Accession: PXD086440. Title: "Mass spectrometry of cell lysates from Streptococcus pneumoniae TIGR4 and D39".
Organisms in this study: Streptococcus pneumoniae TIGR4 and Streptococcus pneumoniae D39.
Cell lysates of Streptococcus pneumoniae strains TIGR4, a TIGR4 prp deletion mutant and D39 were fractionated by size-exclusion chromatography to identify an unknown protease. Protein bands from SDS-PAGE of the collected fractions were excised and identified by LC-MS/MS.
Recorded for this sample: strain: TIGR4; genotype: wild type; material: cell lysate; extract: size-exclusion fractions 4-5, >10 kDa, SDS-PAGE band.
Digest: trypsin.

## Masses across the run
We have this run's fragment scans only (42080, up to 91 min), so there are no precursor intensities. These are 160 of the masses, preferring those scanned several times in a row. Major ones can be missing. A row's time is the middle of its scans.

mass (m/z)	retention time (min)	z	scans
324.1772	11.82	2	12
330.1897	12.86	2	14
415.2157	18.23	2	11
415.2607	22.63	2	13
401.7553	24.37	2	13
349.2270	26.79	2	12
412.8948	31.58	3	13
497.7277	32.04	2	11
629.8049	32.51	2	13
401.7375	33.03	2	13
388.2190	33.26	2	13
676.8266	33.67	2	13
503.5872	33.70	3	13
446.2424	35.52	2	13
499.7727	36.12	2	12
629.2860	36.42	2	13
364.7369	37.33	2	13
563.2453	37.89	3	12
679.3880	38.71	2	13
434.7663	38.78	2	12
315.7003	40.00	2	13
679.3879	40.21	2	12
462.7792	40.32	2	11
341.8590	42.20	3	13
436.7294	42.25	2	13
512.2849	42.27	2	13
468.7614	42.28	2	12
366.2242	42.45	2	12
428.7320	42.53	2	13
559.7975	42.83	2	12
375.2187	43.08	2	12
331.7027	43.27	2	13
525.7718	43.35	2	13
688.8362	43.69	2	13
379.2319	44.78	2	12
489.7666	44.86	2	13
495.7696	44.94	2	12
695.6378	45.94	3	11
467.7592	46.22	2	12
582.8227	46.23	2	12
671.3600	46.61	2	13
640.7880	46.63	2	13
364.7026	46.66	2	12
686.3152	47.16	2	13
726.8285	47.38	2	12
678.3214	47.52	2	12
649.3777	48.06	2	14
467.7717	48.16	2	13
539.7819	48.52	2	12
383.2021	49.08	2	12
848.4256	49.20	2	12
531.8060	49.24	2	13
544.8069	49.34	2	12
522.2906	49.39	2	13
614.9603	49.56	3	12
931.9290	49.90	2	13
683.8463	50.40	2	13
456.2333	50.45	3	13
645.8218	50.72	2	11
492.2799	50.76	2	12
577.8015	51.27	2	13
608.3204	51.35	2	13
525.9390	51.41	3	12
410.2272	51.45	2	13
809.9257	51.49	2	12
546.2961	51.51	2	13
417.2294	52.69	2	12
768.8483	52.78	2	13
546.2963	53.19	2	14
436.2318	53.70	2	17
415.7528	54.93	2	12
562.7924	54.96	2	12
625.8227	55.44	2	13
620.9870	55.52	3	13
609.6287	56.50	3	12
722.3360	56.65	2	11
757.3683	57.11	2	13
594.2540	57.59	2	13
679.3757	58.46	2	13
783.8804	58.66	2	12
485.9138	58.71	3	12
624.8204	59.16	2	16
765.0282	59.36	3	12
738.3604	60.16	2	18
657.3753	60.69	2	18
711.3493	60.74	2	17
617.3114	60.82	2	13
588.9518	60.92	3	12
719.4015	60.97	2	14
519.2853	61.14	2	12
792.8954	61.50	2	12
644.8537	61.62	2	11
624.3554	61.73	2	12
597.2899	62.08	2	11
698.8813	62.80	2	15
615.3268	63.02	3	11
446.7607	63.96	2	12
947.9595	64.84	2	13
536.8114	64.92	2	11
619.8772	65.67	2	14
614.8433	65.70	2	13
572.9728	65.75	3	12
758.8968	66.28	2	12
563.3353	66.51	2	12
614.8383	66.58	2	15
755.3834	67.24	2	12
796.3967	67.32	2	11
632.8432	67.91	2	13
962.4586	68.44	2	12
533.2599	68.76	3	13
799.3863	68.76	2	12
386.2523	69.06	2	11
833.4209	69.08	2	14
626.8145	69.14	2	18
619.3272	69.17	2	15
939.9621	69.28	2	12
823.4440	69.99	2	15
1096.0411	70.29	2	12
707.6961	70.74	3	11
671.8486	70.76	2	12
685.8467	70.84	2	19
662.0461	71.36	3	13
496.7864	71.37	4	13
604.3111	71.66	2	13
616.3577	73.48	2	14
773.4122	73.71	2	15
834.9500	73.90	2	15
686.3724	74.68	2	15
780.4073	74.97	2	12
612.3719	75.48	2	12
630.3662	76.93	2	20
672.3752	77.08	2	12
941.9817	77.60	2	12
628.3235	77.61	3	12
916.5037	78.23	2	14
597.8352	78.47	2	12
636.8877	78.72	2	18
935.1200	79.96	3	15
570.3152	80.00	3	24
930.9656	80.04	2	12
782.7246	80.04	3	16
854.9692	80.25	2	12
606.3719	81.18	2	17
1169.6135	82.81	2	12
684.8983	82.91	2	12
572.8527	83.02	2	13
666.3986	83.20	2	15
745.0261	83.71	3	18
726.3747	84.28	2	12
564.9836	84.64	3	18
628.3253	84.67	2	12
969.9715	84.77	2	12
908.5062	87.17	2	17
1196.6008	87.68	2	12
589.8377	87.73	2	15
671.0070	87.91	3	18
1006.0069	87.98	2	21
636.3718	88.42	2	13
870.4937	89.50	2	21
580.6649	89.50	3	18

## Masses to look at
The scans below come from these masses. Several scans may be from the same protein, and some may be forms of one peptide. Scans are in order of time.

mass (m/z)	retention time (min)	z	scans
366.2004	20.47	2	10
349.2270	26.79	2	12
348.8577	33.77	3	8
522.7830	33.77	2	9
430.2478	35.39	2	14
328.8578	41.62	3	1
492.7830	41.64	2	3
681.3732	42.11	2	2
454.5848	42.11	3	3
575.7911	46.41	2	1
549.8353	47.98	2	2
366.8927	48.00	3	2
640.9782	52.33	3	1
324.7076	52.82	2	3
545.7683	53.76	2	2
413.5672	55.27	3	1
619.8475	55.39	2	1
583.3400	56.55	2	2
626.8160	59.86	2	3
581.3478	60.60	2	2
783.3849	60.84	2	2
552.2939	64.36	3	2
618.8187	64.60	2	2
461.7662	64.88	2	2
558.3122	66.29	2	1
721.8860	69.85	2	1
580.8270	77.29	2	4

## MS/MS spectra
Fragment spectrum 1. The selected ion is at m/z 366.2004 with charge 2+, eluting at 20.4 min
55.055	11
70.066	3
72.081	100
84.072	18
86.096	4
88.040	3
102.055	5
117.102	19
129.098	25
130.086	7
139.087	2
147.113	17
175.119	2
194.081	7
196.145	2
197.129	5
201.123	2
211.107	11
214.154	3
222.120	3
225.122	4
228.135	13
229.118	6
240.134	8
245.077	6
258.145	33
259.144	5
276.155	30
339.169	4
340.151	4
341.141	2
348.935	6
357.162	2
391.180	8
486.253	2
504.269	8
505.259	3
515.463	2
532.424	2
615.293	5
First choice: unidentified

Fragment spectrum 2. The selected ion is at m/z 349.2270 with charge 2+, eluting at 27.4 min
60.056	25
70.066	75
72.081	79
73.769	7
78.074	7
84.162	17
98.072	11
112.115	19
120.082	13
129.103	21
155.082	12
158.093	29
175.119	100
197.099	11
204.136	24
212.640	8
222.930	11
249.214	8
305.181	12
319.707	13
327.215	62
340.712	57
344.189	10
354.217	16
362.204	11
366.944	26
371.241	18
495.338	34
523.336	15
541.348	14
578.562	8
First choice: unassigned

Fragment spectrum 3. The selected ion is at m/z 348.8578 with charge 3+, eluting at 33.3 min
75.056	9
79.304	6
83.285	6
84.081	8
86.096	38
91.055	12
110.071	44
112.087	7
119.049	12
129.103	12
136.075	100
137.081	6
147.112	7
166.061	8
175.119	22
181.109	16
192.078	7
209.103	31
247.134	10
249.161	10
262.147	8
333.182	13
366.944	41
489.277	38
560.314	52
First choice: YIAHAGVASR [0.99]
From: Pseudouridine synthase (rluB, A0A0H2ZM97)
Matched peaks:
m/z 86.096: Imm-L/I
m/z 110.071: Imm-H
m/z 112.087: Imm-R-NH3
m/z 136.075: Imm-Y
m/z 175.119: y_1
m/z 181.109: internal AH-CO
m/z 209.103: internal AH
m/z 249.161: a_2
m/z 262.147: y_2
m/z 333.182: y_3
m/z 489.277: y_5
m/z 560.314: y_6

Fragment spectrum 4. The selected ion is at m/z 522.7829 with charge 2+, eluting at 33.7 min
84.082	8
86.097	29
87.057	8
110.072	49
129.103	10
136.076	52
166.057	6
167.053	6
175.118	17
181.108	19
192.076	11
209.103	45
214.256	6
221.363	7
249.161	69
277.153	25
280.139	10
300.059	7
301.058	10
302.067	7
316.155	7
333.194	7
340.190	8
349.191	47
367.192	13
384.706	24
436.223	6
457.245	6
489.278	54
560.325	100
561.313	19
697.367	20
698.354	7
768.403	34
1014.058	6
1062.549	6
Same neutral mass as scan 3, at another charge and at about the same time. The peaks in common include scan 3's y_1, y_5 and y_6.
First choice: YIAHAGVASR [0.99]
From: Pseudouridine synthase (rluB, A0A0H2ZM97)
Matched peaks:
m/z 86.097: Imm-L/I
m/z 110.072: Imm-H
m/z 136.076: Imm-Y
m/z 175.118: y_1
m/z 181.108: internal AH-CO
m/z 209.103: internal AH
m/z 249.161: a_2
m/z 277.153: b_2
m/z 280.139: internal AHA
m/z 333.194: y_3
m/z 340.190: y_7-H2O^2+
m/z 349.191: y_7^2+
m/z 384.706: y_8^2+
m/z 489.278: y_5
m/z 560.325: y_6
m/z 697.367: y_7
m/z 768.403: y_8

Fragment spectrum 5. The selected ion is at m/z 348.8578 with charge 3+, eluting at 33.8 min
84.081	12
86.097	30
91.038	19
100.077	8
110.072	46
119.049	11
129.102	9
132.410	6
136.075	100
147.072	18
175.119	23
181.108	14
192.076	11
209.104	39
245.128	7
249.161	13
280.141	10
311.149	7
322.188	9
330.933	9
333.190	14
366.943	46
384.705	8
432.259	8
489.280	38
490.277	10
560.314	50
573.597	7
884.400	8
Same precursor as scan 3. Shared peaks include that scan's y_1, y_3, y_5 and y_6.
First choice: YIAHAGVASR [0.99]
From: Pseudouridine synthase (rluB, A0A0H2ZM97)
Matched peaks:
m/z 86.097: Imm-L/I
m/z 110.072: Imm-H
m/z 136.075: Imm-Y
m/z 175.119: y_1
m/z 181.108: internal AH-CO
m/z 209.104: internal AH
m/z 245.128: y_2-NH3
m/z 249.161: a_2
m/z 280.141: internal AHA
m/z 322.188: internal IAH
m/z 333.190: y_3
m/z 384.705: y_8^2+
m/z 432.259: y_4
m/z 489.280: y_5
m/z 560.314: y_6

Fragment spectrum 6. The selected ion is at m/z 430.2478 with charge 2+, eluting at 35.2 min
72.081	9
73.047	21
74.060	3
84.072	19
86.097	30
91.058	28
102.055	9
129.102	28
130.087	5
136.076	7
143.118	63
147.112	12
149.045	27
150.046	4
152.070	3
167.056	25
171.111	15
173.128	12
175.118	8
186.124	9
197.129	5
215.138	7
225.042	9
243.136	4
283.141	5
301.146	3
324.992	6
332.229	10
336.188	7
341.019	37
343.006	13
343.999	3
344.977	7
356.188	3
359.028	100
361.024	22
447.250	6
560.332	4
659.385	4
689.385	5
First choice: GLEIDGKK [0.99]
From: Pseudouridine synthase (rluB, A0A0H2ZM97)
Matched peaks:
m/z 86.097: Imm-L/I
m/z 102.055: Imm-E
m/z 129.102: y_1-H2O
m/z 130.087: y_1-NH3
m/z 143.118: a_2
m/z 147.112: y_1
m/z 171.111: b_2
m/z 301.146: internal DGK
m/z 332.229: y_3
m/z 336.188: y_6-H2O^2+
m/z 447.250: y_4
m/z 560.332: y_5
m/z 689.385: y_6

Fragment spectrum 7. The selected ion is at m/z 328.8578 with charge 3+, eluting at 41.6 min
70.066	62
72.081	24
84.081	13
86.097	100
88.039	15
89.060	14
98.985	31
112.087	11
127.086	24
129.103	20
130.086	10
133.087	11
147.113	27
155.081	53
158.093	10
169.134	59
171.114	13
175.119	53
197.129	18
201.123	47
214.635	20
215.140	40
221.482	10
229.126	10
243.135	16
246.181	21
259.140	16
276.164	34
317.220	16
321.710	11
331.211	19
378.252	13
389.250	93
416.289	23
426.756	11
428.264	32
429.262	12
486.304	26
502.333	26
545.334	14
First choice: DNLRPLTR [0.99]
From: Pseudouridine synthase (rluB, A0A0H2ZM97)
Matched peaks:
m/z 70.066: Imm-P
m/z 86.097: Imm-L/I
m/z 88.039: a_1
m/z 112.087: Imm-R-NH3
m/z 158.093: y_1-NH3
m/z 175.119: y_1
m/z 197.129: internal LT-H2O
m/z 215.140: internal LT
m/z 259.140: y_2-NH3
m/z 276.164: y_2
m/z 321.710: y_5^2+
m/z 378.252: y_6^2+
m/z 389.250: y_3
m/z 426.756: y_7-NH3^2+
m/z 486.304: y_4

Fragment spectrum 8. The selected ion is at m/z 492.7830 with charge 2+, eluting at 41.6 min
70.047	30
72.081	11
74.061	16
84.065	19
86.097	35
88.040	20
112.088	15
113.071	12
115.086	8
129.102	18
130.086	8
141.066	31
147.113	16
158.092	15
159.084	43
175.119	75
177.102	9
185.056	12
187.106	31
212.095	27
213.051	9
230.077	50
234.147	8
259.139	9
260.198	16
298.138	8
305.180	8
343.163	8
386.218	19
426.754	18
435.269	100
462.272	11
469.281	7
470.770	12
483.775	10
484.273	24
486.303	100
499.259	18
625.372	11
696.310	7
First choice: DNLRPLTR [0.99]
From: Pseudouridine synthase (rluB, A0A0H2ZM97)
Matched peaks:
m/z 74.061: Imm-T
m/z 86.097: Imm-L/I
m/z 88.040: a_1
m/z 112.088: Imm-R-NH3
m/z 158.092: y_1-NH3
m/z 175.119: y_1
m/z 213.051: b_2-NH3
m/z 230.077: b_2
m/z 259.139: y_2-NH3
m/z 343.163: b_3
m/z 426.754: y_7-NH3^2+
m/z 435.269: y_7^2+
m/z 469.281: y_4-NH3
m/z 483.775: prec-H2O^2+
m/z 484.273: prec-NH3^2+
m/z 486.303: y_4
m/z 499.259: b_4
m/z 625.372: y_5-NH3

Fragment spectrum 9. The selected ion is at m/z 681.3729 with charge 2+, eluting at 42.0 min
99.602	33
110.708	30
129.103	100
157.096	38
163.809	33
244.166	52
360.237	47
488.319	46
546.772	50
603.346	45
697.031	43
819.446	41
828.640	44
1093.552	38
First choice: GVISSVTDDKGRK [0.90]
From: Pseudouridine synthase (rluB, A0A0H2ZM97)
Matched peaks:
m/z 129.103: a_2
m/z 157.096: b_2
m/z 360.237: y_3
m/z 603.346: y_5
m/z 819.446: y_7

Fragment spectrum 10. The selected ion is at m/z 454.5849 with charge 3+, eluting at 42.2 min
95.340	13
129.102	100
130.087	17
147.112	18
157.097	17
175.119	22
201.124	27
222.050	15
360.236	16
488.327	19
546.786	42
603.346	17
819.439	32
Same neutral mass as scan 9, in a different charge state and at about the same time. Shared peaks include that scan's b_2, y_3, y_5 and y_7.
First choice: GVISSVTDDKGRK [0.99]
From: Pseudouridine synthase (rluB, A0A0H2ZM97)
Matched peaks:
m/z 129.102: a_2
m/z 130.087: y_1-NH3
m/z 147.112: y_1
m/z 157.097: b_2
m/z 201.124: internal IS
m/z 360.236: y_3
m/z 488.327: y_4
m/z 546.786: y_10^2+
m/z 603.346: y_5
m/z 819.439: y_7

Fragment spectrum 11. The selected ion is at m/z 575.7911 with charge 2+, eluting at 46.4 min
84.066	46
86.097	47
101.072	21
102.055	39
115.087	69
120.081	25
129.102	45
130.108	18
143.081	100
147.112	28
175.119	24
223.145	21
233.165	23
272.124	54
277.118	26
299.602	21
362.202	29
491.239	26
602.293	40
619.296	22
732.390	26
First choice: AAEFIQENTK [0.99]
From: tRNA-dihydrouridine synthase (SPD_2016, A0A0H2ZPX5)
Matched peaks:
m/z 86.097: Imm-L/I
m/z 101.072: Imm-Q
m/z 102.055: Imm-E
m/z 115.087: a_2
m/z 120.081: Imm-F
m/z 129.102: y_1-H2O
m/z 143.081: b_2
m/z 147.112: y_1
m/z 272.124: b_3
m/z 277.118: internal EF
m/z 362.202: y_3
m/z 491.239: y_4
m/z 619.296: y_5
m/z 732.390: y_6

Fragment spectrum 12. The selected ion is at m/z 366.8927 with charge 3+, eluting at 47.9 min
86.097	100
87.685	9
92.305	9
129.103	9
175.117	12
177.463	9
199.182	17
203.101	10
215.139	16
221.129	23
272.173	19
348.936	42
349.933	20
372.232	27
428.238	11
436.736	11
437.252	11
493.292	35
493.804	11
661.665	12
First choice: ILETTIRPR [0.99]
From: Ribonuclease Z (rnz, Q04LL3)
Matched peaks:
m/z 86.097: Imm-L/I
m/z 175.117: y_1
m/z 199.182: a_2
m/z 203.101: internal TT
m/z 215.139: internal TI
m/z 272.173: y_2
m/z 372.232: y_6^2+
m/z 428.238: y_7-NH3^2+
m/z 493.292: y_8^2+

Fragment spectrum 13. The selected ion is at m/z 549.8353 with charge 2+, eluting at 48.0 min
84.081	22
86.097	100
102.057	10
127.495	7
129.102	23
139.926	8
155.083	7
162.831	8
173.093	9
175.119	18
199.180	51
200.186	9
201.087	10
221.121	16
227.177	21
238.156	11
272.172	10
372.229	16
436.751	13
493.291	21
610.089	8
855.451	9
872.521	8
Same neutral mass as scan 12, in a different charge state and at about the same time. Shared peaks include scan 12's y_1, y_2, y_6^2+ and y_8^2+.
First choice: ILETTIRPR [0.98]
From: Ribonuclease Z (rnz, Q04LL3)
Matched peaks:
m/z 86.097: Imm-L/I
m/z 175.119: y_1
m/z 199.180: a_2
m/z 200.186: a_2 M+1
m/z 227.177: b_2
m/z 272.172: y_2
m/z 372.229: y_6^2+
m/z 436.751: y_7^2+
m/z 493.291: y_8^2+

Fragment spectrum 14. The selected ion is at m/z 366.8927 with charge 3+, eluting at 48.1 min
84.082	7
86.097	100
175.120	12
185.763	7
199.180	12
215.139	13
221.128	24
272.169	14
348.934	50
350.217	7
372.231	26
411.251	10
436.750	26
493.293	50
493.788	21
The same precursor as scan 12 and at about the same time. Shared peaks include scan 12's y_1, y_2, y_6^2+ and y_8^2+.
First choice: ILETTIRPR [0.99]
From: Ribonuclease Z (rnz, Q04LL3)
Matched peaks:
m/z 86.097: Imm-L/I
m/z 175.120: y_1
m/z 199.180: a_2
m/z 215.139: internal TI
m/z 272.169: y_2
m/z 372.231: y_6^2+
m/z 411.251: y_3-NH3
m/z 436.750: y_7^2+
m/z 493.293: y_8^2+

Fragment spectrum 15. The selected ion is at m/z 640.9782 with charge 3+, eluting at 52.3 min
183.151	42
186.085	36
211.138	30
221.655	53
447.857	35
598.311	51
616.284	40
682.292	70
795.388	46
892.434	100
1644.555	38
First choice: SGDKVEVEGQPIYNEEK [0.90]
From: Pseudouridine synthase (rluB, A0A0H2ZM97)
Matched peaks:
m/z 186.085: b_4-NH3^2+
m/z 616.284: b_6
m/z 682.292: y_5
m/z 795.388: y_6
m/z 892.434: y_7

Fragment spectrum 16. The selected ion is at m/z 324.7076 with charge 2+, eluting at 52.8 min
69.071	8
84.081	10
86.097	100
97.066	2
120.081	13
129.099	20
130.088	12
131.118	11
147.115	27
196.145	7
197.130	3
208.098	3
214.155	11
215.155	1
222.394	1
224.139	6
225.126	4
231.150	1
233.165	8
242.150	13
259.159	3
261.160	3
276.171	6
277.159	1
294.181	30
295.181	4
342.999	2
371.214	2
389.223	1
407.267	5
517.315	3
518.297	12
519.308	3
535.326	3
First choice: no reliable match

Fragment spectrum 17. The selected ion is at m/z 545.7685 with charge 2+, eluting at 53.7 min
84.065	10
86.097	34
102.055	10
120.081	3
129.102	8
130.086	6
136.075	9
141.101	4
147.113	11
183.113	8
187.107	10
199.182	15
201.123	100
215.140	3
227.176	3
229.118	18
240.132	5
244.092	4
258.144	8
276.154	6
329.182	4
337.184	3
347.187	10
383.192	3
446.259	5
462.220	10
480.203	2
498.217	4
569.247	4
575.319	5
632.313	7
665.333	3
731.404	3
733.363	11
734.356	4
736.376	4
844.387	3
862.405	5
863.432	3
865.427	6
First choice: DLEGTLDAEK [0.99]
From: Ribonuclease Z (rnz, Q04LL3)
Matched peaks:
m/z 86.097: Imm-L/I
m/z 102.055: Imm-E
m/z 129.102: y_1-H2O
m/z 130.086: y_1-NH3
m/z 147.113: y_1
m/z 201.123: a_2
m/z 215.140: internal TL
m/z 229.118: b_2
m/z 258.144: y_2-H2O
m/z 276.154: y_2
m/z 329.182: y_3-H2O
m/z 347.187: y_3
m/z 462.220: y_4
m/z 498.217: b_5-H2O
m/z 733.363: y_7
m/z 862.405: y_8

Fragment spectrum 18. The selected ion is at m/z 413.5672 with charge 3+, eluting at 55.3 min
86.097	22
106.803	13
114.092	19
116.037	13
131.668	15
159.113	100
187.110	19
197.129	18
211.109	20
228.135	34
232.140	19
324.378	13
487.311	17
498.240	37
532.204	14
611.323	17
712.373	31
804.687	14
First choice: SVVQLTIHEGR [0.99]
From: Pseudouridine synthase (rluB, A0A0H2ZM97)
Matched peaks:
m/z 86.097: Imm-L/I
m/z 159.113: a_2
m/z 187.110: b_2
m/z 228.135: internal VQ
m/z 232.140: y_2
m/z 498.240: y_4
m/z 611.323: y_5
m/z 712.373: y_6

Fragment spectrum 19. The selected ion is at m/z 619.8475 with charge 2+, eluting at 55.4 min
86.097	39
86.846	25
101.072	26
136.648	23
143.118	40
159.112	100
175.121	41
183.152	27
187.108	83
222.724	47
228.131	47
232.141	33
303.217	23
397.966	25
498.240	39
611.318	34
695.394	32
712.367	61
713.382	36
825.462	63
Same neutral mass as scan 18, at another charge and at about the same time. The peaks in common include scan 18's b_2, y_2, y_4, y_5 and y_6.
First choice: SVVQLTIHEGR [0.99]
From: Pseudouridine synthase (rluB, A0A0H2ZM97)
Matched peaks:
m/z 86.097: Imm-L/I
m/z 101.072: Imm-Q
m/z 159.112: a_2
m/z 175.121: y_1
m/z 187.108: b_2
m/z 232.141: y_2
m/z 498.240: y_4
m/z 611.318: y_5
m/z 712.367: y_6
m/z 825.462: y_7

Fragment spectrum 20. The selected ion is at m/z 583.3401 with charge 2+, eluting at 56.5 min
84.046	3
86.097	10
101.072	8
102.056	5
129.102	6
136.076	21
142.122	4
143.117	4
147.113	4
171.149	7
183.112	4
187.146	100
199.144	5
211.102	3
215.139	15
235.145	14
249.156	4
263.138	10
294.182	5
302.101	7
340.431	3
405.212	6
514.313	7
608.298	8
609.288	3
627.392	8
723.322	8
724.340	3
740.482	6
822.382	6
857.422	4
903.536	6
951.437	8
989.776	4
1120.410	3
First choice: VYYLLNKPR [0.99]
From: Pseudouridine synthase (rluB, A0A0H2ZM97)
Matched peaks:
m/z 86.097: Imm-L/I
m/z 136.076: Imm-Y
m/z 235.145: a_2
m/z 263.138: b_2
m/z 514.313: y_4
m/z 627.392: y_5
m/z 740.482: y_6
m/z 903.536: y_7

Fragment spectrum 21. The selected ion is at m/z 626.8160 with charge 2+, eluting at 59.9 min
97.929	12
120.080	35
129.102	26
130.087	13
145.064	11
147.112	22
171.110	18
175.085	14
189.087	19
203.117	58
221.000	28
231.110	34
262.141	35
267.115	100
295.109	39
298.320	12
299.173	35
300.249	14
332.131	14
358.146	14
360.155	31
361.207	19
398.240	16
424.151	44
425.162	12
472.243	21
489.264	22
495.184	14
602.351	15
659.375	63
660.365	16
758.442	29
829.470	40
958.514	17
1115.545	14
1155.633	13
First choice: M[Oxidation]FEAVGLQVDK [0.99]
From: Pseudouridine synthase (rluB, A0A0H2ZM97)
Matched peaks:
m/z 120.080: Imm-F
m/z 129.102: y_1-H2O
m/z 130.087: y_1-NH3
m/z 147.112: y_1
m/z 231.110: b_2-CH4SO
m/z 262.141: y_2
m/z 267.115: a_2
m/z 295.109: b_2
m/z 299.173: internal GLQ
m/z 360.155: b_3-CH4SO
m/z 361.207: y_3
m/z 398.240: internal VGLQ
m/z 424.151: b_3
m/z 472.243: y_4-NH3
m/z 489.264: y_4
m/z 495.184: b_4
m/z 602.351: y_5
m/z 659.375: y_6
m/z 758.442: y_7
m/z 829.470: y_8
m/z 958.514: y_9

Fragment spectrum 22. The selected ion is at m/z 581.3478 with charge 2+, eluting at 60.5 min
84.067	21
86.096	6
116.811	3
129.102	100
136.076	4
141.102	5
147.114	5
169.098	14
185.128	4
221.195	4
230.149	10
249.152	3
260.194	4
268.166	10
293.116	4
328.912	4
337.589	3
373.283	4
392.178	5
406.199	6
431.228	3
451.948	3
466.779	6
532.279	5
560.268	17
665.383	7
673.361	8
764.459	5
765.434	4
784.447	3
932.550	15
First choice: TKPAVYEILK [0.99]
From: Pseudouridine synthase (rluB, A0A0H2ZM97)
Matched peaks:
m/z 86.096: Imm-L/I
m/z 129.102: y_1-H2O
m/z 136.076: Imm-Y
m/z 147.114: y_1
m/z 230.149: b_2
m/z 260.194: y_2
m/z 268.166: internal PAV
m/z 373.283: y_3
m/z 406.199: internal YEI
m/z 431.228: internal PAVY
m/z 466.779: y_8^2+
m/z 665.383: y_5
m/z 673.361: internal PAVYEI
m/z 764.459: y_6
m/z 932.550: y_8

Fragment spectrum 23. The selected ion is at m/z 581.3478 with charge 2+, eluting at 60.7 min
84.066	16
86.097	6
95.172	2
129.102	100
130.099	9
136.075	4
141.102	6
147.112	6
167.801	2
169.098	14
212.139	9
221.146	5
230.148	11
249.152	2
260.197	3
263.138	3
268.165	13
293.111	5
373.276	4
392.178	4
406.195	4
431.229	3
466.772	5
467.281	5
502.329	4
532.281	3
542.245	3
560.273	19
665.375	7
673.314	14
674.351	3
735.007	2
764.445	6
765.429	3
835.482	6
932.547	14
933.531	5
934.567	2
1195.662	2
The same precursor as scan 22 and at about the same time. Recurring here: scan 22's b_2, y_1, y_2, y_3, y_5, y_6, y_8 and y_8^2+.
First choice: TKPAVYEILK [0.99]
From: Pseudouridine synthase (rluB, A0A0H2ZM97)
Matched peaks:
m/z 86.097: Imm-L/I
m/z 129.102: y_1-H2O
m/z 136.075: Imm-Y
m/z 147.112: y_1
m/z 212.139: b_2-H2O
m/z 230.148: b_2
m/z 249.152: b_5^2+
m/z 260.197: y_2
m/z 268.165: internal PAV
m/z 373.276: y_3
m/z 392.178: internal VYE
m/z 406.195: internal YEI
m/z 466.772: y_8^2+
m/z 502.329: y_4
m/z 665.375: y_5
m/z 764.445: y_6
m/z 835.482: y_7
m/z 932.547: y_8

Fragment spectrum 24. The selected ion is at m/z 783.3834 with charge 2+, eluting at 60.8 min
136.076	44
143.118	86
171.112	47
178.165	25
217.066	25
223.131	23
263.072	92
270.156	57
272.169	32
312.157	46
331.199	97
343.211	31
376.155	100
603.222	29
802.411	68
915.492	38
First choice: M[Oxidation]DIQFLGTGAGQPSK [0.90]
From: Ribonuclease Z (rnz, Q04LL3)
Matched peaks:
m/z 143.118: internal LG-CO
m/z 171.112: internal LG
m/z 263.072: b_2
m/z 312.157: b_3-CH4SO
m/z 331.199: y_3
m/z 376.155: b_3
m/z 802.411: y_9
m/z 915.492: y_10

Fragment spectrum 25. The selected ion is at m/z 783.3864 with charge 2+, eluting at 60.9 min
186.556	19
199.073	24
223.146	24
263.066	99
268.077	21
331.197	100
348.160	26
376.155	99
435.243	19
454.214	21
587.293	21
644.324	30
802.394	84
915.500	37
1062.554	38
Same precursor as scan 24 and at about the same time. Shared peaks include that scan's b_2, b_3, y_3, y_9 and y_10.
First choice: M[Oxidation]DIQFLGTGAGQPSK [0.99]
From: Ribonuclease Z (rnz, Q04LL3)
Matched peaks:
m/z 263.066: b_2
m/z 331.197: y_3
m/z 348.160: a_3
m/z 376.155: b_3
m/z 587.293: y_12-NH3^2+
m/z 644.324: y_7
m/z 802.394: y_9
m/z 915.500: y_10
m/z 1062.554: y_11

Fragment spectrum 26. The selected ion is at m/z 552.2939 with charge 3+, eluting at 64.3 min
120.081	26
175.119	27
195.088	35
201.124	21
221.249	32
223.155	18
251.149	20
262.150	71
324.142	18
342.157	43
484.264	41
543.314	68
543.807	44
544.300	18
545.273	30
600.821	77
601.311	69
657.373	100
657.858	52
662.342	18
First choice: FGHLDLTGLRPGESR [0.90]
From: Pseudouridine synthase (rluB, A0A0H2ZM97)
Matched peaks:
m/z 120.081: Imm-F
m/z 175.119: y_1
m/z 195.088: internal GH
m/z 223.155: internal HL-CO
m/z 251.149: internal HL
m/z 262.150: y_2
m/z 324.142: b_3-H2O
m/z 342.157: b_3
m/z 484.264: y_13^3+
m/z 543.314: y_10^2+
m/z 545.273: y_5
m/z 600.821: y_11^2+
m/z 657.373: y_12^2+

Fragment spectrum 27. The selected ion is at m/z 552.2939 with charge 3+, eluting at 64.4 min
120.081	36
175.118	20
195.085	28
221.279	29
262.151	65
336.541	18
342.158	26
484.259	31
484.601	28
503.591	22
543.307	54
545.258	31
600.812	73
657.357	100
Same precursor as scan 26 and at about the same time. Shared peaks include that scan's b_3, y_1, y_2, y_10^2+, y_11^2+, y_12^2+ and y_13^3+.
First choice: FGHLDLTGLRPGESR [0.90]
From: Pseudouridine synthase (rluB, A0A0H2ZM97)
Matched peaks:
m/z 120.081: Imm-F
m/z 175.118: y_1
m/z 195.085: internal GH
m/z 262.151: y_2
m/z 342.158: b_3
m/z 484.259: y_13^3+
m/z 543.307: y_10^2+
m/z 545.258: y_5
m/z 600.812: y_11^2+
m/z 657.357: y_12^2+

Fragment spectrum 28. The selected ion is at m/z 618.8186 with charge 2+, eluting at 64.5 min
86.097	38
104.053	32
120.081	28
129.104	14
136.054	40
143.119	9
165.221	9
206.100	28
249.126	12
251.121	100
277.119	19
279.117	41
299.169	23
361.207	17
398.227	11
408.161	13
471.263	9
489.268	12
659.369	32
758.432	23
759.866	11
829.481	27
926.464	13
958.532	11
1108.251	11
Compared with scan 21, this peptide measures about 15.99 Da lighter. Recurring here: scan 21's y_3, y_4, y_6, y_7, y_8 and y_9. Moved by the same mass: scan 21's b_2 to 279.117, b_3 to 408.161.
First choice: MFEAVGLQVDK [0.99]
From: Pseudouridine synthase (rluB, A0A0H2ZM97)
Matched peaks:
m/z 86.097: Imm-L/I
m/z 104.053: Imm-M
m/z 120.081: Imm-F
m/z 129.104: y_1-H2O
m/z 249.126: internal FE-CO
m/z 251.121: a_2
m/z 277.119: internal FE
m/z 279.117: b_2
m/z 299.169: internal GLQ
m/z 361.207: y_3
m/z 408.161: b_3
m/z 471.263: y_4-H2O
m/z 489.268: y_4
m/z 659.369: y_6
m/z 758.432: y_7
m/z 829.481: y_8
m/z 958.532: y_9

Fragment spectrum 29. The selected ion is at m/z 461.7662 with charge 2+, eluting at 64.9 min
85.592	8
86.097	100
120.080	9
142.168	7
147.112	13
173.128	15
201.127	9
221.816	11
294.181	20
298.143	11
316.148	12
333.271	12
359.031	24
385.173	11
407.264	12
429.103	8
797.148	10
First choice: LSDSILFK [0.99]
From: Lactose phosphotransferase system repressor (lacR2, A0A0H2ZPE4)
Matched peaks:
m/z 86.097: Imm-L/I
m/z 120.080: Imm-F
m/z 147.112: y_1
m/z 173.128: a_2
m/z 201.127: b_2
m/z 294.181: y_2
m/z 298.143: b_3-H2O
m/z 316.148: b_3
m/z 385.173: b_4-H2O
m/z 407.264: y_3

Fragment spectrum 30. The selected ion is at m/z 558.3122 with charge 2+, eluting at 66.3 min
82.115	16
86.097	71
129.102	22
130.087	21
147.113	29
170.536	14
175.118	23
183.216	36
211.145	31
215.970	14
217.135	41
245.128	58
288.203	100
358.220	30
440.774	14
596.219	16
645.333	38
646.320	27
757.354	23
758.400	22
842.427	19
First choice: IPFIANGDIR [0.98]
From: tRNA-dihydrouridine synthase (SPD_2016, A0A0H2ZPX5)
Matched peaks:
m/z 86.097: Imm-L/I
m/z 175.118: y_1
m/z 211.145: b_2
m/z 217.135: internal PF-CO
m/z 245.128: internal PF
m/z 288.203: y_2
m/z 358.220: b_3
m/z 645.333: y_6

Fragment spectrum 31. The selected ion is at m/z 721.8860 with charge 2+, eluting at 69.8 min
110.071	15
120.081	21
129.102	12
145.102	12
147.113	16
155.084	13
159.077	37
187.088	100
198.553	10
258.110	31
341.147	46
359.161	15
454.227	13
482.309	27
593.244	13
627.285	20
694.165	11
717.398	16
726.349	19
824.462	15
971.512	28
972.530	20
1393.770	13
First choice: DAATIFENVHVVK [0.99]
From: Ribonuclease Z (rnz, Q04LL3)
Matched peaks:
m/z 110.071: Imm-H
m/z 120.081: Imm-F
m/z 129.102: y_1-H2O
m/z 147.113: y_1
m/z 159.077: a_2
m/z 258.110: b_3
m/z 341.147: b_4-H2O
m/z 359.161: b_4
m/z 454.227: b_5-H2O
m/z 482.309: y_4
m/z 824.462: y_7
m/z 971.512: y_8

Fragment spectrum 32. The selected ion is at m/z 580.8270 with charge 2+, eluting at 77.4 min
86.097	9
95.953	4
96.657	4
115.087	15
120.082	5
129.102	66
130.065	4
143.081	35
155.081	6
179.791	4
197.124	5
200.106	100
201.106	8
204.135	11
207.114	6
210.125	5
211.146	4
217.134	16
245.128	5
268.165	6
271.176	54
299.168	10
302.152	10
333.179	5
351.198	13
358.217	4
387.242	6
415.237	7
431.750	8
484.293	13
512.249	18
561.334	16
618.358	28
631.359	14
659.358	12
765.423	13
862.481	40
First choice: AAGVPFGPLFGK [0.99]
From: Ribonuclease Z (rnz, Q04LL3)
Matched peaks:
m/z 86.097: Imm-L/I
m/z 115.087: a_2
m/z 120.082: Imm-F
m/z 129.102: y_1-H2O
m/z 143.081: b_2
m/z 155.081: internal GP
m/z 200.106: b_3
m/z 204.135: y_2
m/z 217.134: internal PF-CO
m/z 245.128: internal PF
m/z 268.165: internal GPL
m/z 271.176: a_4
m/z 299.168: b_4
m/z 302.152: internal PFG
m/z 351.198: y_3
m/z 431.750: y_8^2+
m/z 561.334: y_5
m/z 618.358: y_6
m/z 765.423: y_7
m/z 862.481: y_8

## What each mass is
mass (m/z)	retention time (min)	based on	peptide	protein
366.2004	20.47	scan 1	unassigned	-
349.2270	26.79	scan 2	unassigned	-
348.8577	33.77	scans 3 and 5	YIAHAGVASR	rluB
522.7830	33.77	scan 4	YIAHAGVASR	rluB
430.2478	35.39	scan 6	GLEIDGKK	rluB
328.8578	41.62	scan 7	DNLRPLTR	rluB
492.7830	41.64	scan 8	DNLRPLTR	rluB
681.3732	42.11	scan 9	GVISSVTDDKGRK	rluB
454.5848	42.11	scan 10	GVISSVTDDKGRK	rluB
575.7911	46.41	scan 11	AAEFIQENTK	tRNA-dihydrouridine synthase (A0A0H2ZPX5)
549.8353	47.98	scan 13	ILETTIRPR	rnz
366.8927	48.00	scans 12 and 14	ILETTIRPR	rnz
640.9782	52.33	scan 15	SGDKVEVEGQPIYNEEK	rluB
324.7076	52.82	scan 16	unassigned	-
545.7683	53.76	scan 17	DLEGTLDAEK	rnz
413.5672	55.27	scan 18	SVVQLTIHEGR	rluB
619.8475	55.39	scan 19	SVVQLTIHEGR	rluB
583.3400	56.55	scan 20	VYYLLNKPR	rluB
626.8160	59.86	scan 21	M[Oxidation]FEAVGLQVDK	rluB
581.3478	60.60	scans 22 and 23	TKPAVYEILK	rluB
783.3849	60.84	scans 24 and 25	M[Oxidation]DIQFLGTGAGQPSK	rnz
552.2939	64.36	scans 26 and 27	FGHLDLTGLRPGESR	rluB
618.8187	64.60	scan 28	MFEAVGLQVDK	rluB
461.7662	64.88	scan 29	LSDSILFK	lacR2
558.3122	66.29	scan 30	IPFIANGDIR	tRNA-dihydrouridine synthase (A0A0H2ZPX5)
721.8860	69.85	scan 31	DAATIFENVHVVK	rnz
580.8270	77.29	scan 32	AAGVPFGPLFGK	rnz

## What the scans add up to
- Scans 3, 4, 5, 6, 7, 8, 9, 10, 15, 18, 19, 20, 21, 22, 23, 26, 27 and 28: 10 peptides of Pseudouridine synthase (rluB, A0A0H2ZM97). These scans cover residues 6-15, 43-81, 142-167, 175-185, 192-202 and 208-222 of its 240 residues.
- Scans 11 and 30: 2 peptides of tRNA-dihydrouridine synthase (SPD_2016, A0A0H2ZPX5). These scans cover residues 81-90 and 195-204 of its 318 residues.
- Scans 12, 13, 14, 17, 24, 25, 31 and 32: 5 peptides of Ribonuclease Z (rnz, Q04LL3). These scans cover residues 1-15, 46-54, 158-167, 170-181 and 290-302 of its 309 residues.